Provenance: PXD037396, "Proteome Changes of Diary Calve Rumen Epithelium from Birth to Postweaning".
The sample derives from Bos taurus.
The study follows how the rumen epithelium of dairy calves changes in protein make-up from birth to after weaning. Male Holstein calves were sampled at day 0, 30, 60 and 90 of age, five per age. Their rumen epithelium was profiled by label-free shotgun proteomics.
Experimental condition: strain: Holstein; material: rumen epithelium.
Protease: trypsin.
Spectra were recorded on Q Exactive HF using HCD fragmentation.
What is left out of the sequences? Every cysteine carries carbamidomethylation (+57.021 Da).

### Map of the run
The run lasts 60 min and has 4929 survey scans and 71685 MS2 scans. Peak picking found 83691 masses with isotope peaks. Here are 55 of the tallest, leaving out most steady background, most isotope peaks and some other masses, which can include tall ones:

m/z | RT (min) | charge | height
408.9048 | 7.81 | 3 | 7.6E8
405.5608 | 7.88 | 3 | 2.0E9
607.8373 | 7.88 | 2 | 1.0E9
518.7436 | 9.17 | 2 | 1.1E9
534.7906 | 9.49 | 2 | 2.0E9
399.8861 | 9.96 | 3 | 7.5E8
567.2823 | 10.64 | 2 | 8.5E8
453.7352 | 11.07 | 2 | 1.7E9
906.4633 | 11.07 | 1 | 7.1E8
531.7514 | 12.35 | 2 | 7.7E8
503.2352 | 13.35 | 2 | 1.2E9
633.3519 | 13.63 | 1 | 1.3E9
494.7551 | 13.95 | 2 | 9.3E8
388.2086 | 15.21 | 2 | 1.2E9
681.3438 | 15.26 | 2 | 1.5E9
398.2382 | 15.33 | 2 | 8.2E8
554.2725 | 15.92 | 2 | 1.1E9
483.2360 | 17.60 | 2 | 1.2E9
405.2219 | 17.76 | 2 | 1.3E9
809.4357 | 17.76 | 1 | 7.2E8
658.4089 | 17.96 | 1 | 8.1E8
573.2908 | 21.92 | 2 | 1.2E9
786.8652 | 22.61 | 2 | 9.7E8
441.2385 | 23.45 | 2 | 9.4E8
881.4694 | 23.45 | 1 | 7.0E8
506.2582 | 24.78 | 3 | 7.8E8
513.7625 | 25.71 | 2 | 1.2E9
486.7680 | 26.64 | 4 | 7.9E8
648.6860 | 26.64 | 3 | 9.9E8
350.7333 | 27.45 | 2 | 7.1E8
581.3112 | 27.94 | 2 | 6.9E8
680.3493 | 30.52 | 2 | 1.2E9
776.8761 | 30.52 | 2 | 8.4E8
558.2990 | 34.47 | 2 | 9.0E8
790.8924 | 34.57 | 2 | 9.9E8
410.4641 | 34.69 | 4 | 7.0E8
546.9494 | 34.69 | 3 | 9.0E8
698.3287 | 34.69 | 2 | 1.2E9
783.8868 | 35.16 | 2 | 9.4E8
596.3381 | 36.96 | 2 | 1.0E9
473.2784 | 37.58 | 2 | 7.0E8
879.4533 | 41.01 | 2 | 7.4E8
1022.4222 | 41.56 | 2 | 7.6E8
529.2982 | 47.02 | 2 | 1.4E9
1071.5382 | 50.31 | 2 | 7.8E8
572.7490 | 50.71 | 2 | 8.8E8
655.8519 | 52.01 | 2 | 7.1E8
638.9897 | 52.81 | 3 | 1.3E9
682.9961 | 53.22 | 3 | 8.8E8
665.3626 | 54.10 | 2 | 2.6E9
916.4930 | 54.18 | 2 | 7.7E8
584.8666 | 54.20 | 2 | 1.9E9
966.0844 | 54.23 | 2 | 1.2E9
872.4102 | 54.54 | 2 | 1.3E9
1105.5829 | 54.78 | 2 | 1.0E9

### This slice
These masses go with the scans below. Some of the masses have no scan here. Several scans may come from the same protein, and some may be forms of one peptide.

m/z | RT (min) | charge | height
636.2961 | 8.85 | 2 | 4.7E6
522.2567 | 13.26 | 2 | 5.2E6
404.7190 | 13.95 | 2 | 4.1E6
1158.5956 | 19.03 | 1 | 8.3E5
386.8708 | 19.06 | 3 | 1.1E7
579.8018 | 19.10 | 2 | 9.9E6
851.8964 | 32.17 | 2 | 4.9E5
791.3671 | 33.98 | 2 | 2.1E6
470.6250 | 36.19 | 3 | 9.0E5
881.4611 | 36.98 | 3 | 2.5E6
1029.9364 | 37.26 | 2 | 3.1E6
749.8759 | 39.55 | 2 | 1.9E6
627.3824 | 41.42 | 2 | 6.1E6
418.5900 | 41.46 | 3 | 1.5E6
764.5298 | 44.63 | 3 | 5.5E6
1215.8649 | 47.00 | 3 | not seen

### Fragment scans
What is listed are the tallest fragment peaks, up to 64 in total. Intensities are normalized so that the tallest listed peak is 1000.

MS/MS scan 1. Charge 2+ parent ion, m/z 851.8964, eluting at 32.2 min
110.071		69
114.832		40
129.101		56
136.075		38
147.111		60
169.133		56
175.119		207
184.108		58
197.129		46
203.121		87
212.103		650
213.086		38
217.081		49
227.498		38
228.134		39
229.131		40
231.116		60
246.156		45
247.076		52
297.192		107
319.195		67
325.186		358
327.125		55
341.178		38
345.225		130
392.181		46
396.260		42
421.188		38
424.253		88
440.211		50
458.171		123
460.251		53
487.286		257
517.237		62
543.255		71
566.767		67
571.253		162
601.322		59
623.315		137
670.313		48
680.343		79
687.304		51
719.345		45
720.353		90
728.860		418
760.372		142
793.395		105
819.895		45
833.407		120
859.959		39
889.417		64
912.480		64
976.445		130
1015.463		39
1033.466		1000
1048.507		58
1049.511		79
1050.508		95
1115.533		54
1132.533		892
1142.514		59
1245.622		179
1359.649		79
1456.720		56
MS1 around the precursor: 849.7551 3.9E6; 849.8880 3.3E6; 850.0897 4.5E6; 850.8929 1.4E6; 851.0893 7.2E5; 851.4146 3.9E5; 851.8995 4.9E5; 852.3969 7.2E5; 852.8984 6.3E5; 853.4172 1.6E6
Putative peptide: MDPNIVGSEHYDVAR, 99%
Ion assignments:
110.071		69 [Imm-H]
114.832		40 [unknown]
129.101		56 [unknown]
136.075		38 [Imm-Y]
147.111		60 [unknown]
169.133		56 [unknown]
175.119		207 [y1]
184.108		58 [internal PN-CO]
197.129		46 [unknown]
203.121		87 [unknown]
212.103		650 [internal PN]
213.086		38 [internal DP]
217.081		49 [internal SE]
227.498		38 [unknown]
228.134		39 [internal NI]
229.131		40 [y2-NH3]
231.116		60 [unknown]
246.156		45 [y2]
247.076		52 [b2]
297.192		107 [unknown]
319.195		67 [unknown]
325.186		358 [internal PNI]
327.125		55 [unknown]
341.178		38 [unknown]
345.225		130 [y3]
392.181		46 [unknown]
396.260		42 [unknown]
421.188		38 [unknown]
424.253		88 [internal PNIV]
440.211		50 [internal DPNI]
458.171		123 [b4]
460.251		53 [y4]
487.286		257 [unknown]
517.237		62 [y9 2+]
543.255		71 [a5]
566.767		67 [y10 2+]
571.253		162 [b5]
601.322		59 [unknown]
623.315		137 [y5]
670.313		48 [b6]
680.343		79 [y12 2+]
687.304		51 [unknown]
719.345		45 [unknown]
720.353		90 [y13-NH3 2+]
728.860		418 [y13 2+]
760.372		142 [y6]
793.395		105 [unknown]
819.895		45 [unknown]
833.407		120 [unknown]
859.959		39 [unknown]
889.417		64 [y7]
912.480		64 [unknown]
976.445		130 [y8]
1015.463		39 [y9-H2O]
1033.466		1000 [y9]
1048.507		58 [unknown]
1049.511		79 [unknown]
1050.508		95 [unknown]
1115.533		54 [unknown]
1132.533		892 [y10]
1142.514		59 [unknown]
1245.622		179 [y11]
1359.649		79 [y12]
1456.720		56 [y13]

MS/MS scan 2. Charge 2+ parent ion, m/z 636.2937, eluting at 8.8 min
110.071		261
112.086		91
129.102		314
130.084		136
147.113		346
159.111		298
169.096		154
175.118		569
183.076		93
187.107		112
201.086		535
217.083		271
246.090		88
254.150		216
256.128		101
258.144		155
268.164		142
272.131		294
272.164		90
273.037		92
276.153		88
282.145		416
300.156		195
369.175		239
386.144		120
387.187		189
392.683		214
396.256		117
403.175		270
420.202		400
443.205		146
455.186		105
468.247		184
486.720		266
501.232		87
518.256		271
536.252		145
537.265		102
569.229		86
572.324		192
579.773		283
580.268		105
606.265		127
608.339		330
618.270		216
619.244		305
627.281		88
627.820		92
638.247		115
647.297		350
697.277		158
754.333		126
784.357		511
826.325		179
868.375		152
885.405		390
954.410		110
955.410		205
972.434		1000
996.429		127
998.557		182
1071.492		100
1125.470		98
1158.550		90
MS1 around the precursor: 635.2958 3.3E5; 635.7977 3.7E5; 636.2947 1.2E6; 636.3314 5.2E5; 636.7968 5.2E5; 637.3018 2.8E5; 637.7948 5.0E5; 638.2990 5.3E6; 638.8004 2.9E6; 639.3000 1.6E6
Putative peptide: (ac)-ASVSTHENQEK, 99%
Ion assignments:
110.071		261 [Imm-H]
112.086		91 [unknown]
129.102		314 [y1-H2O]
130.084		136 [y1-NH3]
147.113		346 [y1]
159.111		298 [internal SV-CO]
169.096		154 [internal SV-H2O]
175.118		569 [unknown]
183.076		93 [b2-H2O]
187.107		112 [internal SV]
201.086		535 [b2]
217.083		271 [unknown]
246.090		88 [unknown]
254.150		216 [unknown]
256.128		101 [unknown]
258.144		155 [y2-H2O]
268.164		142 [unknown]
272.131		294 [unknown]
272.164		90 [a3]
273.037		92 [unknown]
276.153		88 [y2]
282.145		416 [b3-H2O]
300.156		195 [b3]
369.175		239 [b4-H2O]
386.144		120 [unknown]
387.187		189 [b4]
392.683		214 [y6 2+]
396.256		117 [unknown]
403.175		270 [unknown]
420.202		400 [unknown]
443.205		146 [y7 2+]
455.186		105 [internal STHE]
468.247		184 [unknown]
486.720		266 [y8 2+]
501.232		87 [y4-NH3]
518.256		271 [y4]
536.252		145 [y9 2+]
537.265		102 [unknown]
569.229		86 [unknown]
572.324		192 [unknown]
579.773		283 [y10 2+]
580.268		105 [unknown]
606.265		127 [unknown]
608.339		330 [unknown]
618.270		216 [unknown]
619.244		305 [unknown]
627.281		88 [prec-H2O 2+]
627.820		92 [unknown]
638.247		115 [unknown]
647.297		350 [y5]
697.277		158 [unknown]
754.333		126 [b7]
784.357		511 [y6]
826.325		179 [unknown]
868.375		152 [b8]
885.405		390 [y7]
954.410		110 [y8-H2O]
955.410		205 [y8-NH3]
972.434		1000 [y8]
996.429		127 [b9]
998.557		182 [unknown]
1071.492		100 [y9]
1125.470		98 [b10]
1158.550		90 [y10]

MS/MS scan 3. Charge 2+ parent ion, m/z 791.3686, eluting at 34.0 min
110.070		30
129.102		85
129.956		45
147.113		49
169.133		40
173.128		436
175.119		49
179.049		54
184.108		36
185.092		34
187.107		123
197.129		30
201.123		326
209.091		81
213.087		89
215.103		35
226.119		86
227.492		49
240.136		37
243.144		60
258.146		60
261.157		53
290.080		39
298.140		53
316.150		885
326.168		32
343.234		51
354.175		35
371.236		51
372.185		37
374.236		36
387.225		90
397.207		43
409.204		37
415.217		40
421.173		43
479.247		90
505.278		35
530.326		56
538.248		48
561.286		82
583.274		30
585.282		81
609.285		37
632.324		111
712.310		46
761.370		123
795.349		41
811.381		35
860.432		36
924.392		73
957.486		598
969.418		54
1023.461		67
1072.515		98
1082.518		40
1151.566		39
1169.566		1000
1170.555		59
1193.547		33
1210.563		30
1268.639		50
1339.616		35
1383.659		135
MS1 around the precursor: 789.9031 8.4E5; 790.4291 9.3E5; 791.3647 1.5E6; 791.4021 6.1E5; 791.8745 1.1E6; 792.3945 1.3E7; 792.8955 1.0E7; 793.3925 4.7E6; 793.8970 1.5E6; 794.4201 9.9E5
Putative peptide: NKEQLSDMMMLNK, 90%
Ion assignments:
110.070		30 [unknown]
129.102		85 [y1-H2O]
129.956		45 [unknown]
147.113		49 [y1]
169.133		40 [unknown]
173.128		436 [unknown]
175.119		49 [unknown]
179.049		54 [unknown]
184.108		36 [unknown]
185.092		34 [unknown]
187.107		123 [unknown]
197.129		30 [unknown]
201.123		326 [unknown]
209.091		81 [unknown]
213.087		89 [unknown]
215.103		35 [unknown]
226.119		86 [b2-NH3]
227.492		49 [unknown]
240.136		37 [unknown]
243.144		60 [b2]
258.146		60 [unknown]
261.157		53 [y2]
290.080		39 [unknown]
298.140		53 [unknown]
316.150		885 [unknown]
326.168		32 [unknown]
343.234		51 [unknown]
354.175		35 [b3-H2O]
371.236		51 [unknown]
372.185		37 [b3]
374.236		36 [y3]
387.225		90 [unknown]
397.207		43 [unknown]
409.204		37 [unknown]
415.217		40 [unknown]
421.173		43 [unknown]
479.247		90 [unknown]
505.278		35 [y4]
530.326		56 [unknown]
538.248		48 [unknown]
561.286		82 [unknown]
583.274		30 [unknown]
585.282		81 [unknown]
609.285		37 [unknown]
632.324		111 [unknown]
712.310		46 [unknown]
761.370		123 [unknown]
795.349		41 [unknown]
811.381		35 [unknown]
860.432		36 [unknown]
924.392		73 [unknown]
957.486		598 [unknown]
969.418		54 [y8]
1023.461		67 [unknown]
1072.515		98 [unknown]
1082.518		40 [y9]
1151.566		39 [unknown]
1169.566		1000 [unknown]
1170.555		59 [unknown]
1193.547		33 [y10-NH3]
1210.563		30 [y10]
1268.639		50 [unknown]
1339.616		35 [y11]
1383.659		135 [unknown]

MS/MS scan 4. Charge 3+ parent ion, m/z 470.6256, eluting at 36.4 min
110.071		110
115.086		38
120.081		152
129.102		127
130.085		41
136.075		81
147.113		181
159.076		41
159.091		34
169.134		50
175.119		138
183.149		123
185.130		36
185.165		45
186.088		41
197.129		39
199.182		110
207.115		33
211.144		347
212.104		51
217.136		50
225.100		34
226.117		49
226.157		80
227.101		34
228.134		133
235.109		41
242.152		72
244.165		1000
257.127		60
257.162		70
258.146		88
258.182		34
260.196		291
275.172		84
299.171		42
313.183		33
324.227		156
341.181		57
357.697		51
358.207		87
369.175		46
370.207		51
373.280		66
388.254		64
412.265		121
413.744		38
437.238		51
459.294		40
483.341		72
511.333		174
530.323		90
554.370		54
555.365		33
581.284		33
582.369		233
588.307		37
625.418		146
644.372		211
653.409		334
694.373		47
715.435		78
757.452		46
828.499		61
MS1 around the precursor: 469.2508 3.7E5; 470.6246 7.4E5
Putative peptide: RLAAVAAINAAIQK, 99%
Ion assignments:
110.071		110 [unknown]
115.086		38 [unknown]
120.081		152 [unknown]
129.102		127 [y1-H2O]
130.085		41 [y1-NH3]
136.075		81 [unknown]
147.113		181 [y1]
159.076		41 [unknown]
159.091		34 [unknown]
169.134		50 [unknown]
175.119		138 [unknown]
183.149		123 [unknown]
185.130		36 [unknown]
185.165		45 [unknown]
186.088		41 [unknown]
197.129		39 [unknown]
199.182		110 [unknown]
207.115		33 [unknown]
211.144		347 [unknown]
212.104		51 [unknown]
217.136		50 [unknown]
225.100		34 [unknown]
226.117		49 [unknown]
226.157		80 [unknown]
227.101		34 [unknown]
228.134		133 [unknown]
235.109		41 [unknown]
242.152		72 [internal AAV]
244.165		1000 [unknown]
257.127		60 [unknown]
257.162		70 [y2-H2O]
258.146		88 [y2-NH3]
258.182		34 [unknown]
260.196		291 [unknown]
275.172		84 [y2]
299.171		42 [internal AIN]
313.183		33 [unknown]
324.227		156 [unknown]
341.181		57 [unknown]
357.697		51 [unknown]
358.207		87 [unknown]
369.175		46 [unknown]
370.207		51 [internal AAIN]
373.280		66 [unknown]
388.254		64 [y3]
412.265		121 [b4]
413.744		38 [unknown]
437.238		51 [unknown]
459.294		40 [y4]
483.341		72 [a5]
511.333		174 [b5]
530.323		90 [y5]
554.370		54 [unknown]
555.365		33 [unknown]
581.284		33 [unknown]
582.369		233 [b6]
588.307		37 [unknown]
625.418		146 [unknown]
644.372		211 [y6]
653.409		334 [b7]
694.373		47 [unknown]
715.435		78 [unknown]
757.452		46 [y7]
828.499		61 [y8]

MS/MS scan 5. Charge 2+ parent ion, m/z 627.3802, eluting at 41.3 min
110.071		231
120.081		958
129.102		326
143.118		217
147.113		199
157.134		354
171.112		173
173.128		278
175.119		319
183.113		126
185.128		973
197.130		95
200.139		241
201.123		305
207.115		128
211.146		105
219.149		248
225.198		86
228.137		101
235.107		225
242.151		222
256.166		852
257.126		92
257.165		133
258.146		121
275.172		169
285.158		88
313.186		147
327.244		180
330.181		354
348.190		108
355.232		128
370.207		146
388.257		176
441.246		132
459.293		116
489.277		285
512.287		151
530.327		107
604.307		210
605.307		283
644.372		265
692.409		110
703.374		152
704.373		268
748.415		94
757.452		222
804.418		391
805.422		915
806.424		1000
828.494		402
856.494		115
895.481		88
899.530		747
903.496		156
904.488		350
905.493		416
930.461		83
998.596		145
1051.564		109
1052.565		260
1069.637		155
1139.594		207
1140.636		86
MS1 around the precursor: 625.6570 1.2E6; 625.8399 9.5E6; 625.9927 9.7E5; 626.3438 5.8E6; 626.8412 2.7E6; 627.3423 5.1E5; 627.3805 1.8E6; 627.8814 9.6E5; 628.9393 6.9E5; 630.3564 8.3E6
Against scan 4, the neutral mass is about 156.11 Da lighter. The peaks in common include scan 4's y1, y2, y3, y4, y5, y6, y7 and y8. Shifted by that mass: that scan's b5 to 355.232 (b4 here).
Putative peptide: LAAVAAINAAIQK, 99%
Ion assignments:
110.071		231 [unknown]
120.081		958 [unknown]
129.102		326 [y1-H2O]
143.118		217 [unknown]
147.113		199 [y1]
157.134		354 [a2]
171.112		173 [unknown]
173.128		278 [unknown]
175.119		319 [unknown]
183.113		126 [unknown]
185.128		973 [b2]
197.130		95 [unknown]
200.139		241 [unknown]
201.123		305 [unknown]
207.115		128 [unknown]
211.146		105 [unknown]
219.149		248 [unknown]
225.198		86 [unknown]
228.137		101 [unknown]
235.107		225 [unknown]
242.151		222 [internal AAV]
256.166		852 [b3]
257.126		92 [internal NAA]
257.165		133 [unknown]
258.146		121 [y2-NH3]
275.172		169 [y2]
285.158		88 [unknown]
313.186		147 [internal AIQ]
327.244		180 [unknown]
330.181		354 [unknown]
348.190		108 [unknown]
355.232		128 [b4]
370.207		146 [internal AAIN]
388.257		176 [y3]
441.246		132 [unknown]
459.293		116 [y4]
489.277		285 [unknown]
512.287		151 [unknown]
530.327		107 [y5]
604.307		210 [unknown]
605.307		283 [unknown]
644.372		265 [y6]
692.409		110 [unknown]
703.374		152 [unknown]
704.373		268 [unknown]
748.415		94 [unknown]
757.452		222 [y7]
804.418		391 [unknown]
805.422		915 [unknown]
806.424		1000 [unknown]
828.494		402 [y8]
856.494		115 [unknown]
895.481		88 [unknown]
899.530		747 [y9]
903.496		156 [unknown]
904.488		350 [unknown]
905.493		416 [unknown]
930.461		83 [unknown]
998.596		145 [y10]
1051.564		109 [unknown]
1052.565		260 [unknown]
1069.637		155 [y11]
1139.594		207 [unknown]
1140.636		86 [unknown]

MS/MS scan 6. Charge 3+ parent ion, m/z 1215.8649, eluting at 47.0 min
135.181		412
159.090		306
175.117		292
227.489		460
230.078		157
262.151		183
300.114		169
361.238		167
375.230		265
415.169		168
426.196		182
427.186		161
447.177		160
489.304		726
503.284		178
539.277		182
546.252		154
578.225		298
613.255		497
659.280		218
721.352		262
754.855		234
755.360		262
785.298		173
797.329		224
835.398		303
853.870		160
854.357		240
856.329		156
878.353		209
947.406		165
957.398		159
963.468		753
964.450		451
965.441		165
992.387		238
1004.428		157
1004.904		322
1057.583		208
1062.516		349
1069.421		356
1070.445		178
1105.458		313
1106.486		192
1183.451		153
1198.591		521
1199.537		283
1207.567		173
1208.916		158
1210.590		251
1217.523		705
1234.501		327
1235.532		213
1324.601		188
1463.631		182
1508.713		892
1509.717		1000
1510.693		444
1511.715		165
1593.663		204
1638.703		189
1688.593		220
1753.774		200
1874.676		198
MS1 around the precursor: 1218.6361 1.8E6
Putative peptide: GGYHYYHNLETQ(deam)EGGWDEPSDFVQNSMQLSR, 50%; else GGYHYYHN(deam)LETQEGGWDEPSDFVQNSMQLSR, 10%; else other, 40%
Positional isomers that this scan does not fully resolve.
Ion assignments, taking the likeliest candidate:
135.181		412 [unknown]
159.090		306 [Imm-W]
175.117		292 [y1]
227.489		460 [unknown]
230.078		157 [unknown]
262.151		183 [y2]
300.114		169 [internal PSD]
361.238		167 [unknown]
375.230		265 [y3]
415.169		168 [b4]
426.196		182 [unknown]
427.186		161 [unknown]
447.177		160 [unknown]
489.304		726 [unknown]
503.284		178 [y4]
539.277		182 [unknown]
546.252		154 [internal PSDFV]
578.225		298 [b5]
613.255		497 [unknown]
659.280		218 [b11-H2O 2+]
721.352		262 [y6]
754.855		234 [y13 2+]
755.360		262 [y13 2+ isotope]
785.298		173 [unknown]
797.329		224 [b13 2+]
835.398		303 [y7]
853.870		160 [unknown]
854.357		240 [b15 2+]
856.329		156 [unknown]
878.353		209 [b7]
947.406		165 [b16 2+]
957.398		159 [unknown]
963.468		753 [y8]
964.450		451 [unknown]
965.441		165 [unknown]
992.387		238 [b8]
1004.428		157 [unknown]
1004.904		322 [b17 2+]
1057.583		208 [unknown]
1062.516		349 [y9]
1069.421		356 [b18 2+]
1070.445		178 [unknown]
1105.458		313 [b9]
1106.486		192 [unknown]
1183.451		153 [unknown]
1198.591		521 [unknown]
1199.537		283 [unknown]
1207.567		173 [unknown]
1208.916		158 [unknown]
1210.590		251 [unknown]
1217.523		705 [b10-NH3]
1234.501		327 [b10]
1235.532		213 [unknown]
1324.601		188 [y11]
1463.631		182 [unknown]
1508.713		892 [y13]
1509.717		1000 [y13 isotope]
1510.693		444 [unknown]
1511.715		165 [unknown]
1593.663		204 [b13]
1638.703		189 [unknown]
1688.593		220 [unknown]
1753.774		200 [unknown]
1874.676		198 [unknown]

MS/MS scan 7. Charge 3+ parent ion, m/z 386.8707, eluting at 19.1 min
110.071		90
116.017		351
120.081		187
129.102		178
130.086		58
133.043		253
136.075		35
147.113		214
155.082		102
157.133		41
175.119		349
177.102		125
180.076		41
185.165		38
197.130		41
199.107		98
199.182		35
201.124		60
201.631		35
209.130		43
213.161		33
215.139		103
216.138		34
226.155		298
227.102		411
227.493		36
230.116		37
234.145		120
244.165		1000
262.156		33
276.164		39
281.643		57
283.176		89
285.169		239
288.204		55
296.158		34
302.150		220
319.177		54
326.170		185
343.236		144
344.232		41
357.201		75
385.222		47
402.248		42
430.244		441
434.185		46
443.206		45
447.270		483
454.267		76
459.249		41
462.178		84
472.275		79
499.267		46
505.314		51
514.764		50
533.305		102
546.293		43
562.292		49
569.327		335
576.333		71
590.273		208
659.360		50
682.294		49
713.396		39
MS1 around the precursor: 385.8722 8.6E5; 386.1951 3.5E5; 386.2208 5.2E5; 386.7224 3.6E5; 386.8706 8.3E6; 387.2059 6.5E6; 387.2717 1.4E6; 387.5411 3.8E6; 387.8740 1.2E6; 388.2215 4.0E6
Putative peptide: KPGFCPEVPK, 99%
Ion assignments:
110.071		90 [unknown]
116.017		351 [unknown]
120.081		187 [Imm-F]
129.102		178 [y1-H2O]
130.086		58 [y1-NH3]
133.043		253 [Imm-C(cam)]
136.075		35 [unknown]
147.113		214 [y1]
155.082		102 [internal PG]
157.133		41 [unknown]
175.119		349 [unknown]
177.102		125 [unknown]
180.076		41 [unknown]
185.165		38 [unknown]
197.130		41 [internal VP]
199.107		98 [internal PE-CO]
199.182		35 [unknown]
201.124		60 [unknown]
201.631		35 [unknown]
209.130		43 [b2-NH3]
213.161		33 [unknown]
215.139		103 [unknown]
216.138		34 [unknown]
226.155		298 [b2]
227.102		411 [internal PE]
227.493		36 [unknown]
230.116		37 [unknown]
234.145		120 [unknown]
244.165		1000 [y2]
262.156		33 [unknown]
276.164		39 [y5-H2O 2+]
281.643		57 [unknown]
283.176		89 [b3]
285.169		239 [y5 2+]
288.204		55 [unknown]
296.158		34 [unknown]
302.150		220 [internal PGF]
319.177		54 [unknown]
326.170		185 [internal PEV]
343.236		144 [y3]
344.232		41 [unknown]
357.201		75 [unknown]
385.222		47 [unknown]
402.248		42 [a4]
430.244		441 [b4]
434.185		46 [unknown]
443.206		45 [unknown]
447.270		483 [unknown]
454.267		76 [y4-H2O]
459.249		41 [unknown]
462.178		84 [internal PGFC]
472.275		79 [y4]
499.267		46 [unknown]
505.314		51 [unknown]
514.764		50 [unknown]
533.305		102 [unknown]
546.293		43 [unknown]
562.292		49 [unknown]
569.327		335 [y5]
576.333		71 [unknown]
590.273		208 [b5]
659.360		50 [unknown]
682.294		49 [unknown]
713.396		39 [unknown]

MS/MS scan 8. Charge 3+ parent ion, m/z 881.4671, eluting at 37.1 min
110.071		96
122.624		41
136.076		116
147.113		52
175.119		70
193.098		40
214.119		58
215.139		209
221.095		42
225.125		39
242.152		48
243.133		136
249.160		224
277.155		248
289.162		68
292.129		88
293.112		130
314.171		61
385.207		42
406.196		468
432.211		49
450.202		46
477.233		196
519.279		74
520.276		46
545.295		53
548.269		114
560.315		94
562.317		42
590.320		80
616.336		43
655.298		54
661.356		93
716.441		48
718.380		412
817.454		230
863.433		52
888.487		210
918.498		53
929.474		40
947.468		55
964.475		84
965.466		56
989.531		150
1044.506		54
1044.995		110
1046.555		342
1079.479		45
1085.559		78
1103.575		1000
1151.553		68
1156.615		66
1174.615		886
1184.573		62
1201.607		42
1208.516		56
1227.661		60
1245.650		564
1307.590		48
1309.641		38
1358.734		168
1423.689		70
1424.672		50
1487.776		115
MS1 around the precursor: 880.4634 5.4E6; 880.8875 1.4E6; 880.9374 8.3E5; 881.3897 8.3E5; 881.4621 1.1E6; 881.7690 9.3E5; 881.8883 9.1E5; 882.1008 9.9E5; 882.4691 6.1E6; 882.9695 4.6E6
Putative peptide: no confident match
Some peaks fit a peptide that may have been co-isolated: IYELAAGGTAVGTGLNTR [z=2] - y1 175.119, b2 277.155, b3 406.196, b4 519.279, y5 560.315, b5 590.320, b6 661.356, b7 718.380, y8 817.454, y9 888.487, y10 989.531, b11 1046.555, b12 1103.575, y13 1174.615, y14 1245.650, y15 1358.734, y16 1487.776

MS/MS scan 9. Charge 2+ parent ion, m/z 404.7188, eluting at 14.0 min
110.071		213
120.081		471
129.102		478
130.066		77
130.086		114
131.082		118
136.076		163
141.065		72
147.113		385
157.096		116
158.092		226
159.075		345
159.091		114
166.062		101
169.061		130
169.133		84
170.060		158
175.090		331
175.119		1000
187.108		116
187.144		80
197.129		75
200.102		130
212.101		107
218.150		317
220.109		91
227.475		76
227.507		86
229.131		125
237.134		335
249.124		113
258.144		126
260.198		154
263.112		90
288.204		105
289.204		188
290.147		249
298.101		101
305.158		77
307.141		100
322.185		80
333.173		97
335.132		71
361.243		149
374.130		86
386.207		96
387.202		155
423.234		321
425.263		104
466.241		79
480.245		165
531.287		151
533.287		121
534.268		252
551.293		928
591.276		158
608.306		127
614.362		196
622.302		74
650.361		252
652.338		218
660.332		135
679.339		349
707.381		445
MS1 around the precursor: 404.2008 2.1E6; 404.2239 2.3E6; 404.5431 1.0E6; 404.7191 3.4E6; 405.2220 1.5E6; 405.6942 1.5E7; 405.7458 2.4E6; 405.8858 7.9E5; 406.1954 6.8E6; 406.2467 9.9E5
Putative peptide: TGVQTFR, 99%
Ion assignments:
110.071		213 [unknown]
120.081		471 [Imm-F]
129.102		478 [unknown]
130.066		77 [unknown]
130.086		114 [unknown]
131.082		118 [a2]
136.076		163 [unknown]
141.065		72 [b2-H2O]
147.113		385 [unknown]
157.096		116 [unknown]
158.092		226 [y1-NH3]
159.075		345 [b2]
159.091		114 [unknown]
166.062		101 [unknown]
169.061		130 [unknown]
169.133		84 [unknown]
170.060		158 [unknown]
175.090		331 [unknown]
175.119		1000 [y1]
187.108		116 [unknown]
187.144		80 [unknown]
197.129		75 [unknown]
200.102		130 [unknown]
212.101		107 [unknown]
218.150		317 [unknown]
220.109		91 [unknown]
227.475		76 [unknown]
227.507		86 [unknown]
229.131		125 [unknown]
237.134		335 [unknown]
249.124		113 [unknown]
258.144		126 [b3]
260.198		154 [unknown]
263.112		90 [unknown]
288.204		105 [unknown]
289.204		188 [unknown]
290.147		249 [unknown]
298.101		101 [unknown]
305.158		77 [y2-NH3]
307.141		100 [unknown]
322.185		80 [y2]
333.173		97 [unknown]
335.132		71 [unknown]
361.243		149 [unknown]
374.130		86 [unknown]
386.207		96 [b4]
387.202		155 [unknown]
423.234		321 [y3]
425.263		104 [unknown]
466.241		79 [unknown]
480.245		165 [unknown]
531.287		151 [unknown]
533.287		121 [y4-H2O]
534.268		252 [y4-NH3]
551.293		928 [y4]
591.276		158 [unknown]
608.306		127 [unknown]
614.362		196 [unknown]
622.302		74 [unknown]
650.361		252 [y5]
652.338		218 [unknown]
660.332		135 [unknown]
679.339		349 [unknown]
707.381		445 [y6]

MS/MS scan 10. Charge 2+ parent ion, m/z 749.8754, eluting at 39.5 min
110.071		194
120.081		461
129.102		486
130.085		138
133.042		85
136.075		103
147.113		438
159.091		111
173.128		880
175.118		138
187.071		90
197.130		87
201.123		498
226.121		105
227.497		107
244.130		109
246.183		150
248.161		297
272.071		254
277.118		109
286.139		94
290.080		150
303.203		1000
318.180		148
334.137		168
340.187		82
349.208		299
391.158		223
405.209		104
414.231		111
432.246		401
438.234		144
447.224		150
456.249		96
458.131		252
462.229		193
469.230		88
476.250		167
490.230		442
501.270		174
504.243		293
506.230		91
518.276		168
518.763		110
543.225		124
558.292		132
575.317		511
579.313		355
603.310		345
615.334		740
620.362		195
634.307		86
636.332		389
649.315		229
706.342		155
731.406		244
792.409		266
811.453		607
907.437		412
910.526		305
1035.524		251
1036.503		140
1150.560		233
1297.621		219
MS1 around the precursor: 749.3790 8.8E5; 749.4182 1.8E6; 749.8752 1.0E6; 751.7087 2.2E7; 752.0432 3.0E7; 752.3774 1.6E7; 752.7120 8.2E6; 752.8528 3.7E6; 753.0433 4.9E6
Putative peptide: ECEGIVPVPLEEK, 99%
Ion assignments:
110.071		194 [unknown]
120.081		461 [unknown]
129.102		486 [y1-H2O]
130.085		138 [y1-NH3]
133.042		85 [Imm-C(cam)]
136.075		103 [unknown]
147.113		438 [y1]
159.091		111 [unknown]
173.128		880 [unknown]
175.118		138 [unknown]
187.071		90 [unknown]
197.130		87 [unknown]
201.123		498 [unknown]
226.121		105 [unknown]
227.497		107 [unknown]
244.130		109 [unknown]
246.183		150 [unknown]
248.161		297 [unknown]
272.071		254 [b2-H2O]
277.118		109 [unknown]
286.139		94 [unknown]
290.080		150 [b2]
303.203		1000 [unknown]
318.180		148 [unknown]
334.137		168 [unknown]
340.187		82 [unknown]
349.208		299 [unknown]
391.158		223 [unknown]
405.209		104 [unknown]
414.231		111 [unknown]
432.246		401 [unknown]
438.234		144 [unknown]
447.224		150 [unknown]
456.249		96 [unknown]
458.131		252 [b4-H2O]
462.229		193 [unknown]
469.230		88 [unknown]
476.250		167 [unknown]
490.230		442 [unknown]
501.270		174 [unknown]
504.243		293 [unknown]
506.230		91 [unknown]
518.276		168 [y4]
518.763		110 [unknown]
543.225		124 [unknown]
558.292		132 [unknown]
575.317		511 [unknown]
579.313		355 [unknown]
603.310		345 [unknown]
615.334		740 [y5]
620.362		195 [unknown]
634.307		86 [unknown]
636.332		389 [unknown]
649.315		229 [unknown]
706.342		155 [unknown]
731.406		244 [unknown]
792.409		266 [unknown]
811.453		607 [y7]
907.437		412 [unknown]
910.526		305 [y8]
1035.524		251 [unknown]
1036.503		140 [unknown]
1150.560		233 [unknown]
1297.621		219 [unknown]

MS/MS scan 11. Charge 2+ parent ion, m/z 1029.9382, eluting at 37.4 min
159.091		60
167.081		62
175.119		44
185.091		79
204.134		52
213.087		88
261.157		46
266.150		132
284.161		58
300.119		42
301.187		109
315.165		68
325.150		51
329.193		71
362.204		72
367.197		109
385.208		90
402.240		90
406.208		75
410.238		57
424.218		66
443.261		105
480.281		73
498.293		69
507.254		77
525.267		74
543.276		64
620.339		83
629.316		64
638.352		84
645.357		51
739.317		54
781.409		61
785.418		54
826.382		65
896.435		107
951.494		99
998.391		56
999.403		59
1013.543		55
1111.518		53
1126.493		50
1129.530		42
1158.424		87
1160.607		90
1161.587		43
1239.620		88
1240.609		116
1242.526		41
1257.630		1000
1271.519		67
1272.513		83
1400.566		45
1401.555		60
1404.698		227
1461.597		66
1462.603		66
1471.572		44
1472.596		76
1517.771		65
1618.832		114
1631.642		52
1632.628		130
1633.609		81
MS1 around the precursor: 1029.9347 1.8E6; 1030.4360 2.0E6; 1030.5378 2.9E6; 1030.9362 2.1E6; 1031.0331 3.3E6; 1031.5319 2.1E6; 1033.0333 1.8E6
Putative peptide: GTVGICAELCSGDYSCPGR, 90%
Ion assignments:
159.091		60 [unknown]
167.081		62 [unknown]
175.119		44 [y1]
185.091		79 [unknown]
204.134		52 [unknown]
213.087		88 [unknown]
261.157		46 [unknown]
266.150		132 [unknown]
284.161		58 [unknown]
300.119		42 [unknown]
301.187		109 [unknown]
315.165		68 [b4]
325.150		51 [unknown]
329.193		71 [y3]
362.204		72 [unknown]
367.197		109 [unknown]
385.208		90 [unknown]
402.240		90 [unknown]
406.208		75 [unknown]
410.238		57 [b5-H2O]
424.218		66 [unknown]
443.261		105 [unknown]
480.281		73 [unknown]
498.293		69 [unknown]
507.254		77 [unknown]
525.267		74 [unknown]
543.276		64 [unknown]
620.339		83 [unknown]
629.316		64 [unknown]
638.352		84 [unknown]
645.357		51 [unknown]
739.317		54 [y6]
781.409		61 [unknown]
785.418		54 [unknown]
826.382		65 [unknown]
896.435		107 [unknown]
951.494		99 [unknown]
998.391		56 [y9]
999.403		59 [unknown]
1013.543		55 [unknown]
1111.518		53 [unknown]
1126.493		50 [unknown]
1129.530		42 [unknown]
1158.424		87 [y10]
1160.607		90 [unknown]
1161.587		43 [unknown]
1239.620		88 [unknown]
1240.609		116 [unknown]
1242.526		41 [unknown]
1257.630		1000 [unknown]
1271.519		67 [y11]
1272.513		83 [y11 isotope]
1400.566		45 [y12]
1401.555		60 [unknown]
1404.698		227 [unknown]
1461.597		66 [unknown]
1462.603		66 [unknown]
1471.572		44 [y13]
1472.596		76 [unknown]
1517.771		65 [unknown]
1618.832		114 [unknown]
1631.642		52 [y14]
1632.628		130 [unknown]
1633.609		81 [unknown]

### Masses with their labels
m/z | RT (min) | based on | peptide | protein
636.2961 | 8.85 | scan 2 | (ac)-ASVSTHENQEK | OCIAD2
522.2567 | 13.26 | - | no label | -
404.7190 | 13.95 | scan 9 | TGVQTFR | COPA
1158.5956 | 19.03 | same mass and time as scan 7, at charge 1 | KPGFCPEVPK | WFDC18
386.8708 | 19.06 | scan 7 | KPGFCPEVPK | WFDC18
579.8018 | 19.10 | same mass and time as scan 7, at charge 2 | KPGFCPEVPK | WFDC18
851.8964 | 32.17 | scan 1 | MDPNIVGSEHYDVAR | ATP5F1B
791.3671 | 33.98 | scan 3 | NKEQLSDMMMLNK | IQGAP1
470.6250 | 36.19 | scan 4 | RLAAVAAINAAIQK | IQGAP1
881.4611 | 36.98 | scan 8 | no label | -
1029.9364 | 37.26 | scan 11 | GTVGICAELCSGDYSCPGR | WFDC18
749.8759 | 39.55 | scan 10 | ECEGIVPVPLEEK | MRPS6
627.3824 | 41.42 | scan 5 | LAAVAAINAAIQK | IQGAP1
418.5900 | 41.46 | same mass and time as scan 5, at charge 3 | LAAVAAINAAIQK | IQGAP1
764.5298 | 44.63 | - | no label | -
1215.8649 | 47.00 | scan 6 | GGYHYYHNLETQ(deam)EGGWDEPSDFVQNSMQLSR (uncertain) | IQGAP1, if the peptide is right

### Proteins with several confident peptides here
- Scans 3, 4 and 5: 3 peptides of Ras GTPase-activating-like protein IQGAP1 (IQGAP1, A0A3Q1MIB0). These scans cover residues 388-401 and 941-953 of its 1657 residues. Scan 6 may belong here too.
- Scans 7 and 11: 2 peptides of Extracellular proteinase inhibitor (WFDC18, A0ABI0NXJ8). These scans cover residues 32-60 of its 93 residues.